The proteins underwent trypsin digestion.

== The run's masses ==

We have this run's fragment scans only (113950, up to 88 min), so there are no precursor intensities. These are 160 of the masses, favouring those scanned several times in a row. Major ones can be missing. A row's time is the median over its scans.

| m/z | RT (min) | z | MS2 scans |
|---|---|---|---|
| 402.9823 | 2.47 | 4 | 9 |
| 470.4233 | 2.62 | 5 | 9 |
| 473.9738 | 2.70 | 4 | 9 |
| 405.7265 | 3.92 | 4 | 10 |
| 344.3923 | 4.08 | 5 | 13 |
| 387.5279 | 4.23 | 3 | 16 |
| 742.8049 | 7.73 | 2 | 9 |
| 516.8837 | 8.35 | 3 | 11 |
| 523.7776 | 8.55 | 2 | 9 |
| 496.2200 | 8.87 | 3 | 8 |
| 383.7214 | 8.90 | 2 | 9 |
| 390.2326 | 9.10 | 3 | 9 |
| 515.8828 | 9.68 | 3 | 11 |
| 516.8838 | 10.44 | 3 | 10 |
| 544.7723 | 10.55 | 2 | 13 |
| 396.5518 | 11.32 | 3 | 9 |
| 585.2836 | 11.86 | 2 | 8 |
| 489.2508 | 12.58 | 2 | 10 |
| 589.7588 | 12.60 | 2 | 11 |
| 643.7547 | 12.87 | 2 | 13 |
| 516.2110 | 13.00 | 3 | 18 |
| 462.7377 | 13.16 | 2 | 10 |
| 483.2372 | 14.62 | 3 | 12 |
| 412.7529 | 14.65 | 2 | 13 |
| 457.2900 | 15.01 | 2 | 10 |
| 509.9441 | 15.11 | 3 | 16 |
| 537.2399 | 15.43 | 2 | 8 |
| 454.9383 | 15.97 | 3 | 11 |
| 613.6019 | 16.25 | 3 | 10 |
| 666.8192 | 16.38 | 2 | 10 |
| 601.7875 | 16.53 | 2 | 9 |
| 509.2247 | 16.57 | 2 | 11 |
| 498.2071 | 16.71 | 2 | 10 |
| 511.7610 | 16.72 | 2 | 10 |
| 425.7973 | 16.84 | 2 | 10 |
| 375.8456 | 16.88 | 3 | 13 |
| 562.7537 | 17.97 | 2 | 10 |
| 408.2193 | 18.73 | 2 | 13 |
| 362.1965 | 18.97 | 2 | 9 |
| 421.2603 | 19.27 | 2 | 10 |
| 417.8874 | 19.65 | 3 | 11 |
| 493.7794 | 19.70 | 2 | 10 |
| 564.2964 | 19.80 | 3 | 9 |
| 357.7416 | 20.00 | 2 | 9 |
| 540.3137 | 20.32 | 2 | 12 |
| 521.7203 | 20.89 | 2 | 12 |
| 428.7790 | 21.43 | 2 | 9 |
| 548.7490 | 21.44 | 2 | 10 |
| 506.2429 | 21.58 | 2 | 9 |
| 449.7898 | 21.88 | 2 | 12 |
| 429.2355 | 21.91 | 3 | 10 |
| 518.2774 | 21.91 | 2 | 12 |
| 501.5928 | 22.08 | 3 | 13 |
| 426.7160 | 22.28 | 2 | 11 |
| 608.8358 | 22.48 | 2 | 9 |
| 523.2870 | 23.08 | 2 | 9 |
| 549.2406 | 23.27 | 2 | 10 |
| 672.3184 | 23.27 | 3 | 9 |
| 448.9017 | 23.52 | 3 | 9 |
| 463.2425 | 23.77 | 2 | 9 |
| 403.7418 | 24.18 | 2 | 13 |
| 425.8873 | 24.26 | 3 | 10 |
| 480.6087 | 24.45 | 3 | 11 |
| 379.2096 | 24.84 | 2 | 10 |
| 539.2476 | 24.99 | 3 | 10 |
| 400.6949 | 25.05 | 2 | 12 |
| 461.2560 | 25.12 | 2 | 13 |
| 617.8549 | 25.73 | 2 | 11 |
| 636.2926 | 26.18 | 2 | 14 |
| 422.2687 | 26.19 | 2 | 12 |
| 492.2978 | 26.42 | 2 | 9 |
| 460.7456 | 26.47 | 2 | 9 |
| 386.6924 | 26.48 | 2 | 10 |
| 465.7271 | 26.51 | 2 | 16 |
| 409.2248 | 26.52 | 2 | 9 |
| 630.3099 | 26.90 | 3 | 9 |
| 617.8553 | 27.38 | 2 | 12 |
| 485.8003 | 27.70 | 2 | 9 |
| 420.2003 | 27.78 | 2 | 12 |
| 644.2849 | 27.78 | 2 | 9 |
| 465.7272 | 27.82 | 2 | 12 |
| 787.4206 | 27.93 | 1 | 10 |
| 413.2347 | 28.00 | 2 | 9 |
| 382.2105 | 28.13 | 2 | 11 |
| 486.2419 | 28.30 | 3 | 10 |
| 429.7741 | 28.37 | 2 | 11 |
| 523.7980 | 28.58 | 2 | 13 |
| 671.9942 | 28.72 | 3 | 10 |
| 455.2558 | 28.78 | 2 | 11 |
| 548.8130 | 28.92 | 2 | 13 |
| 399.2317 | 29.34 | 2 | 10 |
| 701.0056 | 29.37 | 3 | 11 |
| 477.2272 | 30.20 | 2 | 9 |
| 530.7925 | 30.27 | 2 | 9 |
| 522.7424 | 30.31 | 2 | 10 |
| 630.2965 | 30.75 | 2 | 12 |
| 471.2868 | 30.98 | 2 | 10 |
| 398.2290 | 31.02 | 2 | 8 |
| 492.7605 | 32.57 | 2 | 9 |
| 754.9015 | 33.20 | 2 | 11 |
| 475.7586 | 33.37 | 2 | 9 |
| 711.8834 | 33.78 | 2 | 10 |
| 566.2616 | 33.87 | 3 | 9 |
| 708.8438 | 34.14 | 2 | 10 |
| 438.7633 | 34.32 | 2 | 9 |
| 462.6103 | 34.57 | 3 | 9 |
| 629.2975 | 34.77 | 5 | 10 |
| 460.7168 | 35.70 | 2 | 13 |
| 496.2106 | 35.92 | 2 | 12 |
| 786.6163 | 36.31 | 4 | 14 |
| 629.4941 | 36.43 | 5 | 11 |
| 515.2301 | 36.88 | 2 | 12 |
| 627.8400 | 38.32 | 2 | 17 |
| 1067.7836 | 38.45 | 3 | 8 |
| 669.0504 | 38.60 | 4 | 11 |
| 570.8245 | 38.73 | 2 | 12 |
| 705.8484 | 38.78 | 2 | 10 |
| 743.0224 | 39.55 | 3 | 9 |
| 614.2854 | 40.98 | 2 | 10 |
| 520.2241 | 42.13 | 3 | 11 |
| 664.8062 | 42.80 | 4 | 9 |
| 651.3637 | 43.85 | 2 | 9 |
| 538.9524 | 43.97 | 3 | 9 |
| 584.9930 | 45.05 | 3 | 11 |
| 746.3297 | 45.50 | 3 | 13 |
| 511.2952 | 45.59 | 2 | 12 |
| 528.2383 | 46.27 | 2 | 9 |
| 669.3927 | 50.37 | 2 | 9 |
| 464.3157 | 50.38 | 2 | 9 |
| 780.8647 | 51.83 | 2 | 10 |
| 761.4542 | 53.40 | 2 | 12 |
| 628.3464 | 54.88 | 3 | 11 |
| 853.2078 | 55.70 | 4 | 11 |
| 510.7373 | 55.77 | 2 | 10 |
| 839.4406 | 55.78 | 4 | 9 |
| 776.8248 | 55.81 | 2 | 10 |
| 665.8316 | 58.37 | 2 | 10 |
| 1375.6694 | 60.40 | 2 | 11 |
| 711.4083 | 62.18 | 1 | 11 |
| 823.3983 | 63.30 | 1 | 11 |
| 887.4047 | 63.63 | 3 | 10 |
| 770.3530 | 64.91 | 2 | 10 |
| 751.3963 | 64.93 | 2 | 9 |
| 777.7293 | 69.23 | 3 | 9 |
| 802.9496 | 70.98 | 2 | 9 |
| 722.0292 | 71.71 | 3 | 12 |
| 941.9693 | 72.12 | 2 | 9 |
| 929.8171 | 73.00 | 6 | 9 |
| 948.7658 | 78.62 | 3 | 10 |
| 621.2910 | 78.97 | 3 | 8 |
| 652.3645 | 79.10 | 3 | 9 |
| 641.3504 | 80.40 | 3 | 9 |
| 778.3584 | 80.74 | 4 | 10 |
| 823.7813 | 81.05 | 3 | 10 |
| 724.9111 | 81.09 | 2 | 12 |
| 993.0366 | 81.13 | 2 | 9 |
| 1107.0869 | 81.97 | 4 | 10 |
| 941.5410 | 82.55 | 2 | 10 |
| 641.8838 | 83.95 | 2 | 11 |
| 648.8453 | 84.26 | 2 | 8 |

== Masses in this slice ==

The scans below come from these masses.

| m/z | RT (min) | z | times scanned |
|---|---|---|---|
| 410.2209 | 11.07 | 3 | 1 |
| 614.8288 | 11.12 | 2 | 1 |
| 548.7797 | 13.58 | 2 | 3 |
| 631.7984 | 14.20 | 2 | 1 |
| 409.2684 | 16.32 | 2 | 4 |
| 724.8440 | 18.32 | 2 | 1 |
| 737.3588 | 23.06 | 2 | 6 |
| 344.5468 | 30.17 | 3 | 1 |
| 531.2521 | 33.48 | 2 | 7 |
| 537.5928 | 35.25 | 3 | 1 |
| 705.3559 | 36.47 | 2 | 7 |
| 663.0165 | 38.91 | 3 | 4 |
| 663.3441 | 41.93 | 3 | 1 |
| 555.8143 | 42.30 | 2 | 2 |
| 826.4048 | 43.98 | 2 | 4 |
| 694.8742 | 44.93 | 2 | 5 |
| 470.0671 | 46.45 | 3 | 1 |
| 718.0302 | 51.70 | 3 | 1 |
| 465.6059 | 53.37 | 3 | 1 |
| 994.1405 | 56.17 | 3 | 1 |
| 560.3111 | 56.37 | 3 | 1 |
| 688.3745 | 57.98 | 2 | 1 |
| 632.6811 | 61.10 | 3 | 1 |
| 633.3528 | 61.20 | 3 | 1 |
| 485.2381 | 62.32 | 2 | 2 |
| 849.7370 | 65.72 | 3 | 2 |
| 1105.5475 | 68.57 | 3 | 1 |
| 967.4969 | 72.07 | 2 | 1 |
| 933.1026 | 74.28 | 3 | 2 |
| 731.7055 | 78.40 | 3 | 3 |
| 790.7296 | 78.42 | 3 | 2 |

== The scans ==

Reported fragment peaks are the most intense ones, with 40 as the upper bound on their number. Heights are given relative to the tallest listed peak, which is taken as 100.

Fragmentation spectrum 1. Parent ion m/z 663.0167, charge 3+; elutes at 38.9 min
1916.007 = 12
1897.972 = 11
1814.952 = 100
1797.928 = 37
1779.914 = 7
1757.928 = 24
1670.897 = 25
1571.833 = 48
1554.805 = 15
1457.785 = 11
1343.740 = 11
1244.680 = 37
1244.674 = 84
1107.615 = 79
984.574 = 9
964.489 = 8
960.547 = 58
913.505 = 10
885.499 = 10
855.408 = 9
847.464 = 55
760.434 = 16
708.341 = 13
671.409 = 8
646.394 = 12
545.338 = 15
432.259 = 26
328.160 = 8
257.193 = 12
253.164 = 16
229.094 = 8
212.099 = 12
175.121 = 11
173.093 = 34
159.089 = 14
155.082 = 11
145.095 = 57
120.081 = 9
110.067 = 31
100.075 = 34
Top candidate: ATGSVNNVHFLSNTISGIR (prob. 0.99)
Labelled peaks: 175.121 y1; 432.259 y4; 545.338 y5; 646.394 y6; 760.434 y7; 847.464 y8; 960.547 y9; 1107.615 y10; 1244.674 y11; 1343.740 y12; 1457.785 y13; 1571.833 y14; 1670.897 y15; 1757.928 y16; 1814.952 y17; 1916.007 y18; 173.093 b2; 1554.805 y14-NH3; 1797.928 y17-NH3; 1897.972 y18-H2O; 155.082 b2-H2O; 145.095 a2; 229.094 internal NN; 328.160 internal VNN; 120.081 F immonium

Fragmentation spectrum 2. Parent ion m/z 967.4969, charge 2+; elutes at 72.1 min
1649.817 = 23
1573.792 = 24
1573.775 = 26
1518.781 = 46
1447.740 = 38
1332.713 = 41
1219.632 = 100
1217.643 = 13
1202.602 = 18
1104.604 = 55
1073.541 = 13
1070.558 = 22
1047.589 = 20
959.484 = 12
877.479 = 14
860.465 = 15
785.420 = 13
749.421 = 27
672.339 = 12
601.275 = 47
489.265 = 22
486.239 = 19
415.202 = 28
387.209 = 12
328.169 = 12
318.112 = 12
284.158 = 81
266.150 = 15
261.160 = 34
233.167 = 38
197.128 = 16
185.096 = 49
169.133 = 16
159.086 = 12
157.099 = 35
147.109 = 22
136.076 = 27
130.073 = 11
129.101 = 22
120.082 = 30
Top candidate: SPVMADLN(deam)GGLQFLNDLK as its M+1 isotope (prob. 0.90)
Labelled peaks: 489.265 y4; 749.421 y6; 877.479 y7; 1047.589 y9; 1104.604 y10; 1219.632 y11; 1332.713 y12; 1447.740 y13; 1518.781 y14; 1649.817 y15; 185.096 b2; 284.158 b3; 415.202 b4; 486.239 b5; 601.275 b6; 129.101 y1-H2O; 860.465 y7-NH3; 1202.602 y11-NH3; 266.150 b3-H2O; 157.099 a2; 387.209 a4; 169.133 internal PV-CO; 197.128 internal PV; 233.167 internal FL-CO; 261.160 internal FL; 318.112 internal MAD; 328.169 internal PVM; 120.082 F immonium

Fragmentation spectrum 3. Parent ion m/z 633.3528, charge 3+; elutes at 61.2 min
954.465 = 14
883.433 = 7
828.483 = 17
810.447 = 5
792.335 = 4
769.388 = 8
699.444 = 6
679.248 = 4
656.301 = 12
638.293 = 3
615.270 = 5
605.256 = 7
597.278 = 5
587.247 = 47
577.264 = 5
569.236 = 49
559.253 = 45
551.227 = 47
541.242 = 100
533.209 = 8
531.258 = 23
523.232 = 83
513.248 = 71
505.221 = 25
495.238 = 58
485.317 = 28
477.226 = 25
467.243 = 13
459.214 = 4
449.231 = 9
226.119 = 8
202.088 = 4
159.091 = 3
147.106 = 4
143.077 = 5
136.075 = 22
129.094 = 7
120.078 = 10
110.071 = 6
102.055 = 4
Top candidate: EHEFLLNAIETIPQIK as its M+3 isotope (prob. 0.85) / other (prob. 0.15)
Labelled peaks: 485.317 y4; 699.444 y6; 828.483 y7; 656.301 b5; 769.388 b6; 883.433 b7; 954.465 b8; 638.293 b5-H2O; 102.055 a1; 110.071 H immonium; 120.078 F immonium

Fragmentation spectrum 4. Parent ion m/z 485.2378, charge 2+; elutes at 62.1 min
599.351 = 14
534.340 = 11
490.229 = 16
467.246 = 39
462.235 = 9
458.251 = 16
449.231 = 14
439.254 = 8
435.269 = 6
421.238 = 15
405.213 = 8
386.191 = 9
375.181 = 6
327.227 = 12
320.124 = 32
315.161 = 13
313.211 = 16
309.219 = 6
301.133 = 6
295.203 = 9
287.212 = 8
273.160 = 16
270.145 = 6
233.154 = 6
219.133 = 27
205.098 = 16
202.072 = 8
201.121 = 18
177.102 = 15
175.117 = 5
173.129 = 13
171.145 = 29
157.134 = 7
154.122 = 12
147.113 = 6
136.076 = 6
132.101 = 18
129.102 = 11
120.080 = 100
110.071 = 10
Top candidate: FGDLGFNSL (prob. 0.98)
Labelled peaks: 132.101 y1; 219.133 y2; 205.098 b2; 320.124 b3; 490.229 b5; 201.121 y2-H2O; 462.235 y4-H2O; 177.102 a2; 120.080 F immonium

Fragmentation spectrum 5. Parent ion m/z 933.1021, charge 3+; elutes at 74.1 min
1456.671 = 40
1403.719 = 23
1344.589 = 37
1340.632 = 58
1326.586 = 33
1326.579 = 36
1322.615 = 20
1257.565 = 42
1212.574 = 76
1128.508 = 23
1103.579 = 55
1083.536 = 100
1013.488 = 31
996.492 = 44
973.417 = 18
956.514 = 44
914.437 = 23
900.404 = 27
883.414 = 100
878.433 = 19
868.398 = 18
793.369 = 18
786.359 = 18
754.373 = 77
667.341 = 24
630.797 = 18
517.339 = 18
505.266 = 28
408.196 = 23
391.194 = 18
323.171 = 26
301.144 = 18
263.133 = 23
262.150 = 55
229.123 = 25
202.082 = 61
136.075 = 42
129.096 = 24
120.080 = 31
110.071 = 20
Top candidate: YHGPPFSNLDESLQESLESYLESR (prob. 0.99)
Labelled peaks: 262.150 y2; 391.194 y3; 667.341 y5; 754.373 y6; 883.414 y7; 996.492 y8; 1083.536 y9; 1212.574 y10; 1340.632 y11; 786.359 b7; 900.404 b8; 1013.488 b9; 1128.508 b10; 1257.565 b11; 1344.589 b12; 793.369 b14^2; 1322.615 y11-H2O; 1326.579 b12-H2O; 202.082 internal SN; 110.071 H immonium; 120.080 F immonium; 136.075 Y immonium

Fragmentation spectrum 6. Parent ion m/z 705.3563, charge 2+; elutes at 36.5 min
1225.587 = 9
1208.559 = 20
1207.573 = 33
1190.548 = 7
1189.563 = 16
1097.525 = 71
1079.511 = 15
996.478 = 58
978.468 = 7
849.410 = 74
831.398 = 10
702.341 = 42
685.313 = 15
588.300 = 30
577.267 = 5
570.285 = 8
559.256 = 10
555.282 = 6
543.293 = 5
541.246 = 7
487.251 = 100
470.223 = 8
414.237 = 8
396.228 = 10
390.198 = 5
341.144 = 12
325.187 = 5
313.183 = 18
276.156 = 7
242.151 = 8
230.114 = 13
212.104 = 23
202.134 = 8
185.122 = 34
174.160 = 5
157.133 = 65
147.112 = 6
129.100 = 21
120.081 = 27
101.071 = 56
Top candidate: ALQTFFNTPNEK (prob. 0.99)
Labelled peaks: 147.112 y1; 276.156 y2; 390.198 y3; 487.251 y4; 588.300 y5; 702.341 y6; 849.410 y7; 996.478 y8; 1097.525 y9; 1225.587 y10; 313.183 b3; 414.237 b4; 470.223 y4-NH3; 570.285 y5-H2O; 685.313 y6-NH3; 831.398 y7-H2O; 978.468 y8-H2O; 1079.511 y9-H2O; 1207.573 y10-H2O; 1208.559 y10-NH3; 396.228 b4-H2O; 543.293 b5-H2O; 157.133 a2; 212.104 internal PN; 230.114 internal QT; 242.151 internal LQ; 341.144 internal PNE; 101.071 Q immonium; 120.081 F immonium

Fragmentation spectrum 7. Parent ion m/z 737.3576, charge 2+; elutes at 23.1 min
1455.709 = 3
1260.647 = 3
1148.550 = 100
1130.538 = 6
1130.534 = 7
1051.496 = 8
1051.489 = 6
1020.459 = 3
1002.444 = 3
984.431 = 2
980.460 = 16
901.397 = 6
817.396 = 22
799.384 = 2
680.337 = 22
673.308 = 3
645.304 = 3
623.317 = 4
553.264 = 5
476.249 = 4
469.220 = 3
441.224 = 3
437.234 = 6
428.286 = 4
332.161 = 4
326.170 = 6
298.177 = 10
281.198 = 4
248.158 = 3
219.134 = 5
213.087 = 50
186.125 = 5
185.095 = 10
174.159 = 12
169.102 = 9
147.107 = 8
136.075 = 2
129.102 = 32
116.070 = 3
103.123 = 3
Top candidate: (+26)-EGIPAYHGFGGNTK (prob. 0.90)
Labelled peaks: 248.158 y2; 476.249 y5; 623.317 y6; 680.337 y7; 817.396 y8; 980.460 y9; 1051.496 y10; 1148.550 y11; 213.087 b2; 326.170 b3; 129.102 y1-H2O; 332.161 y7-NH3^2; 799.384 y8-H2O; 1130.538 y11-H2O; 298.177 a3; 469.220 internal PAYH; 673.308 internal PAYHGF; 136.075 Y immonium

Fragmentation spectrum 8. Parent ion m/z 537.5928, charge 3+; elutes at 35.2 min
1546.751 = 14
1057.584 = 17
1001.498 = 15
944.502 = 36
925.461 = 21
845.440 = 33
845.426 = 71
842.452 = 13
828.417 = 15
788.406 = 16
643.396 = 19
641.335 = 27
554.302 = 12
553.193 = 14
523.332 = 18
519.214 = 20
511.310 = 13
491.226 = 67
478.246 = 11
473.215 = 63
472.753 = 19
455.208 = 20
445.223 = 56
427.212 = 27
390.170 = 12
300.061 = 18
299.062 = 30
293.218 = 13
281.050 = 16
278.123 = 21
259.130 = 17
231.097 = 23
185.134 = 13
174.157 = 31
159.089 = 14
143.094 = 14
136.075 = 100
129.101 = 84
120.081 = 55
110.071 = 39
Top candidate: GGYM(ox)ELVGFSHEIR (prob. 0.90)
Labelled peaks: 554.302 y4; 641.335 y5; 788.406 y6; 845.426 y7; 944.502 y8; 472.753 y8^2; 1057.584 y9; 445.223 y11^3; 390.170 internal M(ox)EL; 110.071 H immonium; 120.081 F immonium; 136.075 Y immonium

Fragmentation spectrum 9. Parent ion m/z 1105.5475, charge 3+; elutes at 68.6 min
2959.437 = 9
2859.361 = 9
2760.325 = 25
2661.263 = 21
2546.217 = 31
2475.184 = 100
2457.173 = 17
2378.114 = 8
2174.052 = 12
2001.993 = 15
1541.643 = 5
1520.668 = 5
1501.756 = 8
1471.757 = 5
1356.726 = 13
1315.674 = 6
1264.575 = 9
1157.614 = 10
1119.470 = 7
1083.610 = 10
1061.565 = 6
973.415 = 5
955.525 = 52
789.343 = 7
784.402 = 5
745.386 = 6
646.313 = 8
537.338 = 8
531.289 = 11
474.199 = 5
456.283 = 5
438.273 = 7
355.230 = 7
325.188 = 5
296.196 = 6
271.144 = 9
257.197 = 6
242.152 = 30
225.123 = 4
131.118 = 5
Top candidate: LQLTVVDAPGFGDSIDNTDSWKPIVDEINR (prob. 0.90)
Labelled peaks: 531.289 y4; 646.313 y5; 745.386 y6; 955.525 y8; 1083.610 y9; 1356.726 y11; 1471.757 y12; 2001.993 y17; 2174.052 y19; 2378.114 y21; 2475.184 y22; 2546.217 y23; 2661.263 y24; 2760.325 y25; 2859.361 y26; 242.152 b2; 355.230 b3; 456.283 b4; 2457.173 b23; 225.123 b2-NH3; 438.273 b4-H2O; 537.338 b5-H2O; 474.199 internal PGFGD

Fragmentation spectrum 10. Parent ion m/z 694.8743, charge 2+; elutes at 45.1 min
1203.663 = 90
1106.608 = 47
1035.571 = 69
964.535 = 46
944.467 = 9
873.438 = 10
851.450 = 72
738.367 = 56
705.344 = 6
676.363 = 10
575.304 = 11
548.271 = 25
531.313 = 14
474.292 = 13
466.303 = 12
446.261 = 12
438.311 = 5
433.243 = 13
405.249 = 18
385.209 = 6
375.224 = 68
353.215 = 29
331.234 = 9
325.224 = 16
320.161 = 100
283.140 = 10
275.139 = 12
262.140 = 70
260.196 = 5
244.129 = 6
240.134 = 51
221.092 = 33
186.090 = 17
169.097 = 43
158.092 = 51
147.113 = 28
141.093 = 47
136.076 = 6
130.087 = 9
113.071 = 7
Top candidate: NAPAALLYEDALK (prob. 0.99)
Labelled peaks: 147.113 y1; 260.196 y2; 331.234 y3; 446.261 y4; 575.304 y5; 738.367 y6; 851.450 y7; 964.535 y8; 1035.571 y9; 1106.608 y10; 1203.663 y11; 186.090 b2; 283.140 b3; 130.087 y1-NH3; 158.092 a2; 169.097 internal AP; 240.134 internal APA; 466.303 internal PAALL; 136.076 Y immonium

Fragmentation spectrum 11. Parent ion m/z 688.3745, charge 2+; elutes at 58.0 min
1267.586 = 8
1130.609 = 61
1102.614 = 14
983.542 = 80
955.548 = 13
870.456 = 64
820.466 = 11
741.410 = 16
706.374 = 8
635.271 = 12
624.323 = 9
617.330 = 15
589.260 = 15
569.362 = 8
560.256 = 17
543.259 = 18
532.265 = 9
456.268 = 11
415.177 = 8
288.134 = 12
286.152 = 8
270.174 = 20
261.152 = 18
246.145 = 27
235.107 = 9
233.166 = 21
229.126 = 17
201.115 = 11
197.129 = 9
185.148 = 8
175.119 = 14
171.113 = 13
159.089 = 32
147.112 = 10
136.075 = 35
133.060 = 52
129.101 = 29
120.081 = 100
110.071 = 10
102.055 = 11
Top candidate: KLDVLGDEIFIN (prob. 0.98)
Labelled peaks: 133.060 y1; 246.145 y2; 569.362 b5; 741.410 b7; 870.456 b8; 983.542 b9; 1130.609 b10; 617.330 y5-H2O; 955.548 a9; 1102.614 a10; 171.113 internal LG; 102.055 E immonium; 120.081 F immonium

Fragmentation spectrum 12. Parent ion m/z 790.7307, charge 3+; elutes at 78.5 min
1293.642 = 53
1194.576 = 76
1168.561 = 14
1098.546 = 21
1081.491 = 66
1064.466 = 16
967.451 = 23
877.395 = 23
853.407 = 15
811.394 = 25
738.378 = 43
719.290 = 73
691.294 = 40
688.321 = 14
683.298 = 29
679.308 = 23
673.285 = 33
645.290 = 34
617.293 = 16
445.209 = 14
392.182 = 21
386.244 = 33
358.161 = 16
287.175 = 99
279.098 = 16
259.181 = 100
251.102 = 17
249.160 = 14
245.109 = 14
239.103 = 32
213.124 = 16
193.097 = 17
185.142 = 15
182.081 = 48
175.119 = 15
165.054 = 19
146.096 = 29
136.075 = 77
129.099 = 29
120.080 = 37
Top candidate: IYDLENEVLIDELKPEFAGY (prob. 0.90)
Labelled peaks: 182.081 y1; 239.103 y2; 683.298 y6; 811.394 y7; 1168.561 y10; 392.182 b3; 877.395 b7; 249.160 a2; 358.161 internal DLE; 445.209 internal PEFA; 120.080 F immonium; 136.075 Y immonium

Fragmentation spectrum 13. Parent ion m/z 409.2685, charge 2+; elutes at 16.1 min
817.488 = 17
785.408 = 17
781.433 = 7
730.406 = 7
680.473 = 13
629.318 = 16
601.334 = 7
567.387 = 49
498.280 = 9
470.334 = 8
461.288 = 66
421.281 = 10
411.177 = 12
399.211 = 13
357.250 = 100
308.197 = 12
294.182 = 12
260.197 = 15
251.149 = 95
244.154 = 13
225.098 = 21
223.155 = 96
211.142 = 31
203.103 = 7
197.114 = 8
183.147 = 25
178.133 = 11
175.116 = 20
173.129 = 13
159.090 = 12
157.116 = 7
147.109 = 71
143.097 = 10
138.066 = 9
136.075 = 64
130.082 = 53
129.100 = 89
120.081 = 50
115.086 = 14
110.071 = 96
Top candidate: IPHIPKI (prob. 0.90)
Labelled peaks: 260.197 y2; 357.250 y3; 470.334 y4; 211.142 b2; 461.288 b4; 183.147 a2; 110.071 H immonium

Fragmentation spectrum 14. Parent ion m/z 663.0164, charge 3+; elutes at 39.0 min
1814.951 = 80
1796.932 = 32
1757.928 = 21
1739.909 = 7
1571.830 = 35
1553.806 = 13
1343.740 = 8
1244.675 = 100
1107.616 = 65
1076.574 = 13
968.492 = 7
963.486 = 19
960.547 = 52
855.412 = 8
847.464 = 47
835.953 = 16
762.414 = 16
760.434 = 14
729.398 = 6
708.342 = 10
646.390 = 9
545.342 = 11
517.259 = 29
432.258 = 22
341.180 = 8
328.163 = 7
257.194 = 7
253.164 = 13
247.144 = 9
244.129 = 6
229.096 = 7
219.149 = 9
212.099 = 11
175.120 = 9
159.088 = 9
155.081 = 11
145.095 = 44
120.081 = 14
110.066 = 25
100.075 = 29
The same precursor as scan 1 and at about the same time. Recurring here: that scan's y8, y9, y10, y11, y12, y14, y16 and y17.
Top candidate: ATGSVNNVHFLSNTISGIR (prob. 0.99)
Labelled peaks: 175.120 y1; 432.258 y4; 545.342 y5; 646.390 y6; 760.434 y7; 847.464 y8; 960.547 y9; 1107.616 y10; 1244.675 y11; 1343.740 y12; 729.398 y13^2; 1571.830 y14; 835.953 y15^2; 1757.928 y16; 1814.951 y17; 1553.806 y14-H2O; 1739.909 y16-H2O; 1796.932 y17-H2O; 155.081 b2-H2O; 145.095 a2; 244.129 internal GSV; 328.163 internal VNN; 120.081 F immonium

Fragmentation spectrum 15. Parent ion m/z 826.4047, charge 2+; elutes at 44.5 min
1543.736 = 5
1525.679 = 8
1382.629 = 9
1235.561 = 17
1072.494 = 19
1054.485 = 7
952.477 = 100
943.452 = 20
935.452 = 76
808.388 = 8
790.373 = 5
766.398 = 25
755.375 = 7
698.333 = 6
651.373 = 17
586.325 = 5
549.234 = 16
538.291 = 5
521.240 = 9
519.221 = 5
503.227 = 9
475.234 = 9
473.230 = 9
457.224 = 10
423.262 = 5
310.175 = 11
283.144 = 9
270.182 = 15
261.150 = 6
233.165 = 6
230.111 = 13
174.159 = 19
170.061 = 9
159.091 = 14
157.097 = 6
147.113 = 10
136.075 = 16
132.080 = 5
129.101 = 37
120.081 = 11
Top candidate: GVIFYEN(deam)GGQLYYK (prob. 0.90)
Labelled peaks: 147.113 y1; 310.175 y2; 586.325 y4; 943.452 y8; 1072.494 y9; 1235.561 y10; 1382.629 y11; 157.097 b2; 270.182 b3; 1054.485 y9-H2O; 129.101 a2; 120.081 F immonium; 136.075 Y immonium

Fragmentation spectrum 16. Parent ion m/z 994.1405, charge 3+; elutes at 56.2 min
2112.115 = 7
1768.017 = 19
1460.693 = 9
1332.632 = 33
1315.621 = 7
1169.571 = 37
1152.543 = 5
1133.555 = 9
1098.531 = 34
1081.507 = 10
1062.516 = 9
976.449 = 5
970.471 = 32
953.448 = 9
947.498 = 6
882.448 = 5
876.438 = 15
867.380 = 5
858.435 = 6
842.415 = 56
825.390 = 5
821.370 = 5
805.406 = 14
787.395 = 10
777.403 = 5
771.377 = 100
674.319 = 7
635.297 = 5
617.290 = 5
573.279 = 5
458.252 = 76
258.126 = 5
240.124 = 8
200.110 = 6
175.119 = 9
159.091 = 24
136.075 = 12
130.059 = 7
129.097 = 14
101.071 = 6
Top candidate: EKDVYGIAWASNWQYAQQAPTDPWR (prob. 0.99)
Labelled peaks: 175.119 y1; 458.252 y3; 573.279 y4; 674.319 y5; 771.377 y6; 842.415 y7; 970.471 y8; 1098.531 y9; 1169.571 y10; 1332.632 y11; 1460.693 y12; 635.297 b5; 805.406 b7; 876.438 b8; 1062.516 b9; 1133.555 b10; 825.390 y7-NH3; 953.448 y8-NH3; 1081.507 y9-NH3; 1152.543 y10-NH3; 1315.621 y11-NH3; 617.290 b5-H2O; 787.395 b7-H2O; 858.435 b8-H2O; 101.071 Q immonium; 136.075 Y immonium; 159.091 W immonium

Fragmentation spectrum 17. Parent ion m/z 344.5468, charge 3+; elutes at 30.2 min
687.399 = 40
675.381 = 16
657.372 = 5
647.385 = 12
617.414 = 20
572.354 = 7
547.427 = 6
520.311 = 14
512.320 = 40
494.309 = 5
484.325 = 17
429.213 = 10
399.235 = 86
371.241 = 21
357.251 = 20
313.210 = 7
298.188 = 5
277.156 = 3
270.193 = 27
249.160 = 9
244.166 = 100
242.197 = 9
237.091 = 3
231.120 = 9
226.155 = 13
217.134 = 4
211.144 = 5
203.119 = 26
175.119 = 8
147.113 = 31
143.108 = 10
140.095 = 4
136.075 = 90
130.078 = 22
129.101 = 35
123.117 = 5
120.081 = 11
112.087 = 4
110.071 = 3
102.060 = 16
Top candidate: RLELYLPK (prob. 0.99)
Labelled peaks: 147.113 y1; 244.166 y2; 357.251 y3; 520.311 y4; 270.193 b2; 399.235 b3; 512.320 b4; 675.381 b5; 129.101 y1-H2O; 226.155 y2-H2O; 494.309 b4-H2O; 657.372 b5-H2O; 242.197 a2; 371.241 a3; 484.325 a4; 647.385 a5; 211.144 internal LP; 249.160 internal LY-CO; 277.156 internal LY; 112.087 R-NH3 immonium; 136.075 Y immonium

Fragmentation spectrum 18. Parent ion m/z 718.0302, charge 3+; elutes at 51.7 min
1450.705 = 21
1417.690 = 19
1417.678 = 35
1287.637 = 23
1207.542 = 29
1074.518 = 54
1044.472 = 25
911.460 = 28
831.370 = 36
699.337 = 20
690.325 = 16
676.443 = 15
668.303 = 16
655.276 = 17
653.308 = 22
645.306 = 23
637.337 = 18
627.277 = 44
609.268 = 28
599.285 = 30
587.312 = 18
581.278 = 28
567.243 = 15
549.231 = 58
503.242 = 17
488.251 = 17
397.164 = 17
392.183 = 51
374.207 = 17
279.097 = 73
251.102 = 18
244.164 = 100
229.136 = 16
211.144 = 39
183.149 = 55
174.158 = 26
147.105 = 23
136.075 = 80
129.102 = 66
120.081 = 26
Top candidate: YDIVPIYNVYGTLHGSDPK as its M+1 isotope (prob. 0.90)
Labelled peaks: 244.164 y2; 503.242 y5; 911.460 y9; 1074.518 y10; 1287.637 y12; 1450.705 y13; 279.097 b2; 392.183 b3; 129.102 y1-H2O; 251.102 a2; 374.207 internal PIY; 488.251 internal PIYN; 136.075 Y immonium

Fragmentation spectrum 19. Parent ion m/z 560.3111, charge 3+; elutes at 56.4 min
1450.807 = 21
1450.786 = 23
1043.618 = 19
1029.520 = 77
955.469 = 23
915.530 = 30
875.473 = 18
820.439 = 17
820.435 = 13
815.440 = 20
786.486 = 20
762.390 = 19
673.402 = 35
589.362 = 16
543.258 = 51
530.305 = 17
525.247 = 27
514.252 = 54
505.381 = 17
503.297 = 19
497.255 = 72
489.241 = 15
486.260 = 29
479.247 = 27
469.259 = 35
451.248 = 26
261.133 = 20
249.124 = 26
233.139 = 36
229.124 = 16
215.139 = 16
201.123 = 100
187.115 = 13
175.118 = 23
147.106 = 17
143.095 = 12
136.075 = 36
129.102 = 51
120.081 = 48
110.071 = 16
Top candidate: DIPYFKELGLNTIR (prob. 0.99)
Labelled peaks: 175.118 y1; 503.297 y4; 673.402 y6; 786.486 y7; 915.530 y8; 1043.618 y9; 1450.807 y12; 489.241 b4; 201.123 a2; 120.081 F immonium; 136.075 Y immonium

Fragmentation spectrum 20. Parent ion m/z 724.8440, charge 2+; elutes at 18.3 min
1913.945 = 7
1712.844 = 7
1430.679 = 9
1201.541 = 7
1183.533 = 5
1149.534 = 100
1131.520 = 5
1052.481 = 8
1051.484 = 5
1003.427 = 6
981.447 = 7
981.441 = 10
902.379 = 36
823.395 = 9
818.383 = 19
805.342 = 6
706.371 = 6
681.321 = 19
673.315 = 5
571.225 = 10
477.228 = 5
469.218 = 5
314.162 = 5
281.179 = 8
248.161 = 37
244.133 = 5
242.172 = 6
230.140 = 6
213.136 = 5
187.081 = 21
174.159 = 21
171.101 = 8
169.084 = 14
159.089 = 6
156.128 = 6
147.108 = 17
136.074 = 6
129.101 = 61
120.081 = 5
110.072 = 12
Top candidate: EGIPAYHGFGGN(deam)TK (prob. 0.99)
Labelled peaks: 248.161 y2; 477.228 y5; 681.321 y7; 818.383 y8; 981.441 y9; 1052.481 y10; 1149.534 y11; 1201.541 b12; 1131.520 y11-H2O; 469.218 internal PAYH; 673.315 internal PAYHGF; 110.072 H immonium; 120.081 F immonium; 136.074 Y immonium

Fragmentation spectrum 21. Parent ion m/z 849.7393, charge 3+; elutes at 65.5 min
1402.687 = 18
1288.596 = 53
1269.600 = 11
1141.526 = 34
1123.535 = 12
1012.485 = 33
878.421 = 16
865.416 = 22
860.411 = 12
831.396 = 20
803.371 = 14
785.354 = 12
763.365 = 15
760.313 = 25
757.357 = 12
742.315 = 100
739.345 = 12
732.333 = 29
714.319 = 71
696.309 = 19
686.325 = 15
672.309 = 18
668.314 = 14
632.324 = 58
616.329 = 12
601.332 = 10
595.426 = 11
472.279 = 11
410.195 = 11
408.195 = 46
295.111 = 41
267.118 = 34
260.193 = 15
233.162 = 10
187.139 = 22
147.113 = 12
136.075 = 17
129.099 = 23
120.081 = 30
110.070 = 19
Top candidate: AQYEDIANRSRTEAESWYQTK as its M+1 isotope (prob. 0.55) / other (prob. 0.45)
Labelled peaks: 147.113 y1; 1012.485 y8; 1141.526 y9; 878.421 y14^2; 803.371 b14^2; 136.075 Y immonium

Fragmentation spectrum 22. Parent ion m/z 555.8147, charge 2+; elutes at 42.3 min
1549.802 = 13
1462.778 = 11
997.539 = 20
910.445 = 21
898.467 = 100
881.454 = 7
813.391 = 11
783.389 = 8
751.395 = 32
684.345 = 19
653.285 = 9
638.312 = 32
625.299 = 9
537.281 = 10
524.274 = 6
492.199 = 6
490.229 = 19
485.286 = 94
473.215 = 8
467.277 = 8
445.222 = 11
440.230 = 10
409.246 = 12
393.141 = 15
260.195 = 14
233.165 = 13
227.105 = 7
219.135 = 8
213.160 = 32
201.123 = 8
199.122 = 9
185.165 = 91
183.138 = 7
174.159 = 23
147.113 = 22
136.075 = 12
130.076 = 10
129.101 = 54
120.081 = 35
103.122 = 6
Top candidate: IVFINDYVK (prob. 0.99)
Labelled peaks: 147.113 y1; 409.246 y3; 524.274 y4; 638.312 y5; 751.395 y6; 898.467 y7; 997.539 y8; 213.160 b2; 129.101 y1-H2O; 881.454 y7-NH3; 185.165 a2; 393.141 internal NDY; 490.229 internal FIND; 120.081 F immonium; 136.075 Y immonium

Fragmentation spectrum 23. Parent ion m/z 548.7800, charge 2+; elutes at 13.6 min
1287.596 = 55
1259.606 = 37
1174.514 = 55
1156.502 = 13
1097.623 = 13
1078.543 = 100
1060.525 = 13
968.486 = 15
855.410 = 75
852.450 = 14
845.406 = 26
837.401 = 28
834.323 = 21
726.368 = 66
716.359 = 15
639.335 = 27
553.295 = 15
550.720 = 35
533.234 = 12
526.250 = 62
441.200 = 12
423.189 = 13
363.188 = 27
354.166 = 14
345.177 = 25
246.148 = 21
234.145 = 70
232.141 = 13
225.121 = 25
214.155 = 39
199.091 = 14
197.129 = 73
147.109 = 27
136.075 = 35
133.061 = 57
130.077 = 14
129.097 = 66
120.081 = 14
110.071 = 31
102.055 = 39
Top candidate: QLESLYESK (prob. 0.99)
Labelled peaks: 234.145 y2; 363.188 y3; 526.250 y4; 639.335 y5; 726.368 y6; 855.410 y7; 968.486 y8; 345.177 y3-H2O; 837.401 y7-H2O; 225.121 b2-NH3; 354.166 b3-NH3; 441.200 b4-NH3; 553.295 b5-H2O; 716.359 b6-H2O; 845.406 b7-H2O; 214.155 a2; 102.055 E immonium; 136.075 Y immonium

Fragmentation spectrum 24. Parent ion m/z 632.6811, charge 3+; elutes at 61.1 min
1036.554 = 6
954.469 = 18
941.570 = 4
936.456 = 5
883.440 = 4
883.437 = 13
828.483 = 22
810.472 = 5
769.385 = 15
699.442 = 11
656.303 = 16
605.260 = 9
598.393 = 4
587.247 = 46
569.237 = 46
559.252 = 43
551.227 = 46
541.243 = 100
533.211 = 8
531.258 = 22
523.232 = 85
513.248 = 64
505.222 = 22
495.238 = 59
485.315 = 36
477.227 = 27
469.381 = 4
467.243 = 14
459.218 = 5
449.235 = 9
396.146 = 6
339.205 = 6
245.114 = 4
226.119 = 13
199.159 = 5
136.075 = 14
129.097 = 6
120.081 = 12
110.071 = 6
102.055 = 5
Top candidate: EHEFLLNAIETIPQIK as its M+1 isotope (prob. 0.99)
Labelled peaks: 485.315 y4; 598.393 y5; 699.442 y6; 828.483 y7; 941.570 y8; 396.146 b3; 656.303 b5; 769.385 b6; 883.437 b7; 954.469 b8; 810.472 y7-H2O; 936.456 b8-H2O; 102.055 a1; 339.205 internal IPQ; 110.071 H immonium; 120.081 F immonium

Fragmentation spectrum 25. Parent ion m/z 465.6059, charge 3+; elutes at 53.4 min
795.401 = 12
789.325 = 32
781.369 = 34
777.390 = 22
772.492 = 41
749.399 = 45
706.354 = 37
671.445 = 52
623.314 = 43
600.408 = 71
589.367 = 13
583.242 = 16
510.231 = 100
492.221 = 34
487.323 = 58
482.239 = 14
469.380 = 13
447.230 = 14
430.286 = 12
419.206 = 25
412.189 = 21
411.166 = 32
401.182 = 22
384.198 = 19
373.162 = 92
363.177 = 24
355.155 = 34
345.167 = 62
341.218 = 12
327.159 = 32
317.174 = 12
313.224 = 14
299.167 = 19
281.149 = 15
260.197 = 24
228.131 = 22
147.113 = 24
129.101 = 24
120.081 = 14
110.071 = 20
Top candidate: HGN(deam)TVLTALGGILK (prob. 0.90)
Labelled peaks: 147.113 y1; 260.197 y2; 487.323 y5; 600.408 y6; 671.445 y7; 772.492 y8; 411.166 b4; 510.231 b5; 623.314 b6; 795.401 b8; 129.101 y1-H2O; 492.221 b5-H2O; 706.354 b7-H2O; 777.390 b8-H2O; 482.239 a5; 341.218 internal LGGI; 110.071 H immonium

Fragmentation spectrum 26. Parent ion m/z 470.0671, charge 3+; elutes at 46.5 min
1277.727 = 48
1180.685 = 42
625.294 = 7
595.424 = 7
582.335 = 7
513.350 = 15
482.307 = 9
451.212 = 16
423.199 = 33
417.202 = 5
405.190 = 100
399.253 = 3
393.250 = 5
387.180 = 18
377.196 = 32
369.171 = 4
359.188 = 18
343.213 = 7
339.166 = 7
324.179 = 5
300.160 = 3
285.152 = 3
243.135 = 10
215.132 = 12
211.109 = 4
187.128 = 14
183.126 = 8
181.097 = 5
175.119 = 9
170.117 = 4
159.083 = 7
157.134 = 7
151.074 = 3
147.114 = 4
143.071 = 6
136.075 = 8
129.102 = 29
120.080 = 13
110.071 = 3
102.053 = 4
Top candidate: unassigned

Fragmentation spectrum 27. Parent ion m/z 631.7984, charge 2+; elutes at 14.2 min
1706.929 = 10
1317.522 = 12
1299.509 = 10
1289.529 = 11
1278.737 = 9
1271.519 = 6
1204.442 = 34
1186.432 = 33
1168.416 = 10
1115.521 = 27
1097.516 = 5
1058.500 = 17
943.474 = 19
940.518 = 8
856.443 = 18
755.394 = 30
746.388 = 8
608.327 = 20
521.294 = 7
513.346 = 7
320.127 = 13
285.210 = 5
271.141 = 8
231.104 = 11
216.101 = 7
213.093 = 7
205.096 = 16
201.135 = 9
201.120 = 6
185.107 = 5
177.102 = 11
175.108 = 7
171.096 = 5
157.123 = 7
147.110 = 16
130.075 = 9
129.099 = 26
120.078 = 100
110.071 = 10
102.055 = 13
Top candidate: FGDSTFSSSTVK (prob. 0.99)
Labelled peaks: 521.294 y5; 608.327 y6; 755.394 y7; 856.443 y8; 943.474 y9; 1058.500 y10; 1115.521 y11; 205.096 b2; 320.127 b3; 1097.516 y11-H2O; 177.102 a2; 120.078 F immonium

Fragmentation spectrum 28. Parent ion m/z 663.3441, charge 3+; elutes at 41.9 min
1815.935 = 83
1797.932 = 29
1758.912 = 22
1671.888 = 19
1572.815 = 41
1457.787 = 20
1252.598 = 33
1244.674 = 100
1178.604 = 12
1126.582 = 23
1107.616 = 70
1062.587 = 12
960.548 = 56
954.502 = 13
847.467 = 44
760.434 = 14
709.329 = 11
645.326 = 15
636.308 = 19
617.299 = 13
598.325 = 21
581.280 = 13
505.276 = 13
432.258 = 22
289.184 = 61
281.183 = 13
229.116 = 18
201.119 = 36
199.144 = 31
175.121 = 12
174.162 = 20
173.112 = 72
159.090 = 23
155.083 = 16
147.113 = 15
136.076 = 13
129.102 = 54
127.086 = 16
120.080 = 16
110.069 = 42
Compared with scan 1, the neutral mass is about 0.98 Da heavier. Shared peaks include that scan's y1, y4, y7, y8, y9, y10, y11 and y13. Shifted by that mass: scan 1's y14 to 1572.815, y15 to 1671.888, y16 to 1758.912, y17 to 1815.935.
Top candidate: ATGSVN(deam)NVHFLSNTISGIR (prob. 0.75) / ATGSVNN(deam)VHFLSNTISGIR (prob. 0.15)
The doubt is over which residue is modified.
Labelled peaks under the best match: 175.121 y1; 432.258 y4; 760.434 y7; 847.467 y8; 960.548 y9; 1107.616 y10; 1244.674 y11; 1457.787 y13; 1572.815 y14; 1671.888 y15; 1758.912 y16; 1815.935 y17; 1797.932 y17-H2O; 155.083 b2-H2O; 110.069 H immonium; 120.080 F immonium

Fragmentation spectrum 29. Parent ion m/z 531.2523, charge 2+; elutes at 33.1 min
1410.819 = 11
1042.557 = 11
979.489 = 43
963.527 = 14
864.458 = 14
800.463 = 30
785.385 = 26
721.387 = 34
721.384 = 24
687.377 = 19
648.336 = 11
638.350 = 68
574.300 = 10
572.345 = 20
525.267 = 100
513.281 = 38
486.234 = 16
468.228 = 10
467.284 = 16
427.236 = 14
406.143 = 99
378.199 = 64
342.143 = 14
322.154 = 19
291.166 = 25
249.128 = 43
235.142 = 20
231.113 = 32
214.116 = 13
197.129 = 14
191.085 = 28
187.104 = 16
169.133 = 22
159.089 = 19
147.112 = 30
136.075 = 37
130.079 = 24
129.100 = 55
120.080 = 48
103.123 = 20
Top candidate: EFM(ox)IFSGSK (prob. 0.99)
Labelled peaks: 147.112 y1; 291.166 y3; 378.199 y4; 525.267 y5; 638.350 y6; 785.385 y7; 721.387 y7-CH4SO; 406.143 b3-H2O; 120.080 F immonium

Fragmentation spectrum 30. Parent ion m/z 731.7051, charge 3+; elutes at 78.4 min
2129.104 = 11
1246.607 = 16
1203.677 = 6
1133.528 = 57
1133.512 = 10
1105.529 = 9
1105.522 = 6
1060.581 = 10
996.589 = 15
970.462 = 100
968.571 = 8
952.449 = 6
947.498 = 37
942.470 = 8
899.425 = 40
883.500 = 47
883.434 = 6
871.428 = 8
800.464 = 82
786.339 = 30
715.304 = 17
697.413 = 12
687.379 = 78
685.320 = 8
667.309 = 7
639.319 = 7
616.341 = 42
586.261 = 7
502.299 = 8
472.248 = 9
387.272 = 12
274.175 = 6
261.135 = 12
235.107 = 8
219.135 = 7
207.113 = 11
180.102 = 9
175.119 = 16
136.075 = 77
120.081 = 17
Top candidate: SFVDHEALAYLM(ox)LANDLVR (prob. 0.99)
Labelled peaks: 175.119 y1; 387.272 y3; 502.299 y4; 616.341 y5; 687.379 y6; 800.464 y7; 947.498 y8; 1060.581 y9; 235.107 b2; 586.261 b5; 715.304 b6; 786.339 b7; 899.425 b8; 970.462 b9; 1133.528 b10; 1246.607 b11; 883.500 y8-CH4SO; 996.589 y9-CH4SO; 952.449 b9-H2O; 207.113 a2; 871.428 a8; 942.470 a9; 1105.529 a10; 120.081 F immonium; 136.075 Y immonium

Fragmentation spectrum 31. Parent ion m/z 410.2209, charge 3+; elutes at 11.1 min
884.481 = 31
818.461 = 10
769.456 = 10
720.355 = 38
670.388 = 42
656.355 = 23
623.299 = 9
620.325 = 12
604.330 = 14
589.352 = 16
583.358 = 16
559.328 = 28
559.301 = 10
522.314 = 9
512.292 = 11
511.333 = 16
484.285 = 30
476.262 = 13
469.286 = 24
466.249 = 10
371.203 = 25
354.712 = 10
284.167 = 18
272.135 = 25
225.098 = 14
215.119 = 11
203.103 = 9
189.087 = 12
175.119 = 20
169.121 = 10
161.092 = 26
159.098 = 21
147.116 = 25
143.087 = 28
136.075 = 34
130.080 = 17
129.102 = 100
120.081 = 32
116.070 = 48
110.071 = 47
Top candidate: STGVDVSVISHK (prob. 0.99)
Labelled peaks: 371.203 y3; 484.285 y4; 583.358 y5; 670.388 y6; 769.456 y7; 884.481 y8; 189.087 b2; 129.102 y1-H2O; 161.092 a2; 110.071 H immonium

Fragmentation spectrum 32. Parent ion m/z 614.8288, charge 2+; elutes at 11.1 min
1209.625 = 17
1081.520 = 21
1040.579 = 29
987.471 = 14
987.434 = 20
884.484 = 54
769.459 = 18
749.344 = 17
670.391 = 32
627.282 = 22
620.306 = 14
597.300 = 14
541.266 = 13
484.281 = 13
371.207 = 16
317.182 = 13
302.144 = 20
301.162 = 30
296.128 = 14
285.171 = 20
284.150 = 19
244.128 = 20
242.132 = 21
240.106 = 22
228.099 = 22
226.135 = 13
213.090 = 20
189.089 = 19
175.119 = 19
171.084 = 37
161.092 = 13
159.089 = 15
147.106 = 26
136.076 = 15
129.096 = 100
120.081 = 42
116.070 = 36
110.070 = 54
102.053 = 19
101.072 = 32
The same neutral mass as scan 31, in a different charge state and at about the same time. The peaks in common include that scan's b2, y3, y4, y6, y7 and y8.
Top candidate: STGVDVSVISHK (prob. 0.99)
Labelled peaks: 371.207 y3; 484.281 y4; 670.391 y6; 769.459 y7; 884.484 y8; 1040.579 y10; 189.089 b2; 228.099 b3-H2O; 541.266 b6-H2O; 161.092 a2; 110.070 H immonium

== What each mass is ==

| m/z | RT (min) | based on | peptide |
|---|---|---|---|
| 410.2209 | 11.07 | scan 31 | STGVDVSVISHK |
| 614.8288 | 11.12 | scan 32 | STGVDVSVISHK |
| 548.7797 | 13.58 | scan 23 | QLESLYESK |
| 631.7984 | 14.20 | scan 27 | FGDSTFSSSTVK |
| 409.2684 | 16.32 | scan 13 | IPHIPKI |
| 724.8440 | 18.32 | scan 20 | EGIPAYHGFGGN(deam)TK |
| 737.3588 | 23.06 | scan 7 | (+26)-EGIPAYHGFGGNTK |
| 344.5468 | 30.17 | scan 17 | RLELYLPK |
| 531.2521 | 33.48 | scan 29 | EFM(ox)IFSGSK |
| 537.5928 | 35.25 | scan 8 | GGYM(ox)ELVGFSHEIR |
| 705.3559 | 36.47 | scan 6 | ALQTFFNTPNEK |
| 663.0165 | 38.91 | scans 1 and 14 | ATGSVNNVHFLSNTISGIR |
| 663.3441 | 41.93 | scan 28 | ATGSVN(deam)NVHFLSNTISGIR (site uncertain) |
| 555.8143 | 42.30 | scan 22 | IVFINDYVK |
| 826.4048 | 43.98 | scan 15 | GVIFYEN(deam)GGQLYYK |
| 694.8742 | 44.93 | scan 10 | NAPAALLYEDALK |
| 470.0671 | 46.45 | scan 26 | unassigned |
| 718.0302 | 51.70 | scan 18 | YDIVPIYNVYGTLHGSDPK as its M+1 isotope |
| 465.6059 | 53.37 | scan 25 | HGN(deam)TVLTALGGILK |
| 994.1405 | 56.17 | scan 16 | EKDVYGIAWASNWQYAQQAPTDPWR |
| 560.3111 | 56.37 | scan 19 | DIPYFKELGLNTIR |
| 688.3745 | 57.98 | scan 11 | KLDVLGDEIFIN |
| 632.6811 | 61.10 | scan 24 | EHEFLLNAIETIPQIK as its M+1 isotope |
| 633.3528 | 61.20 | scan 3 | EHEFLLNAIETIPQIK as its M+3 isotope |
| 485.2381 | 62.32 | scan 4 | FGDLGFNSL |
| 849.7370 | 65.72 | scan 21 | AQYEDIANRSRTEAESWYQTK as its M+1 isotope (uncertain) |
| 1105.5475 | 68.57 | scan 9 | LQLTVVDAPGFGDSIDNTDSWKPIVDEINR |
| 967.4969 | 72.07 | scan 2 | SPVMADLN(deam)GGLQFLNDLK as its M+1 isotope |
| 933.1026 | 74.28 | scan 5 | YHGPPFSNLDESLQESLESYLESR |
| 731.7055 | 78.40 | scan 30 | SFVDHEALAYLM(ox)LANDLVR |
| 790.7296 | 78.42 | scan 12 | IYDLENEVLIDELKPEFAGY |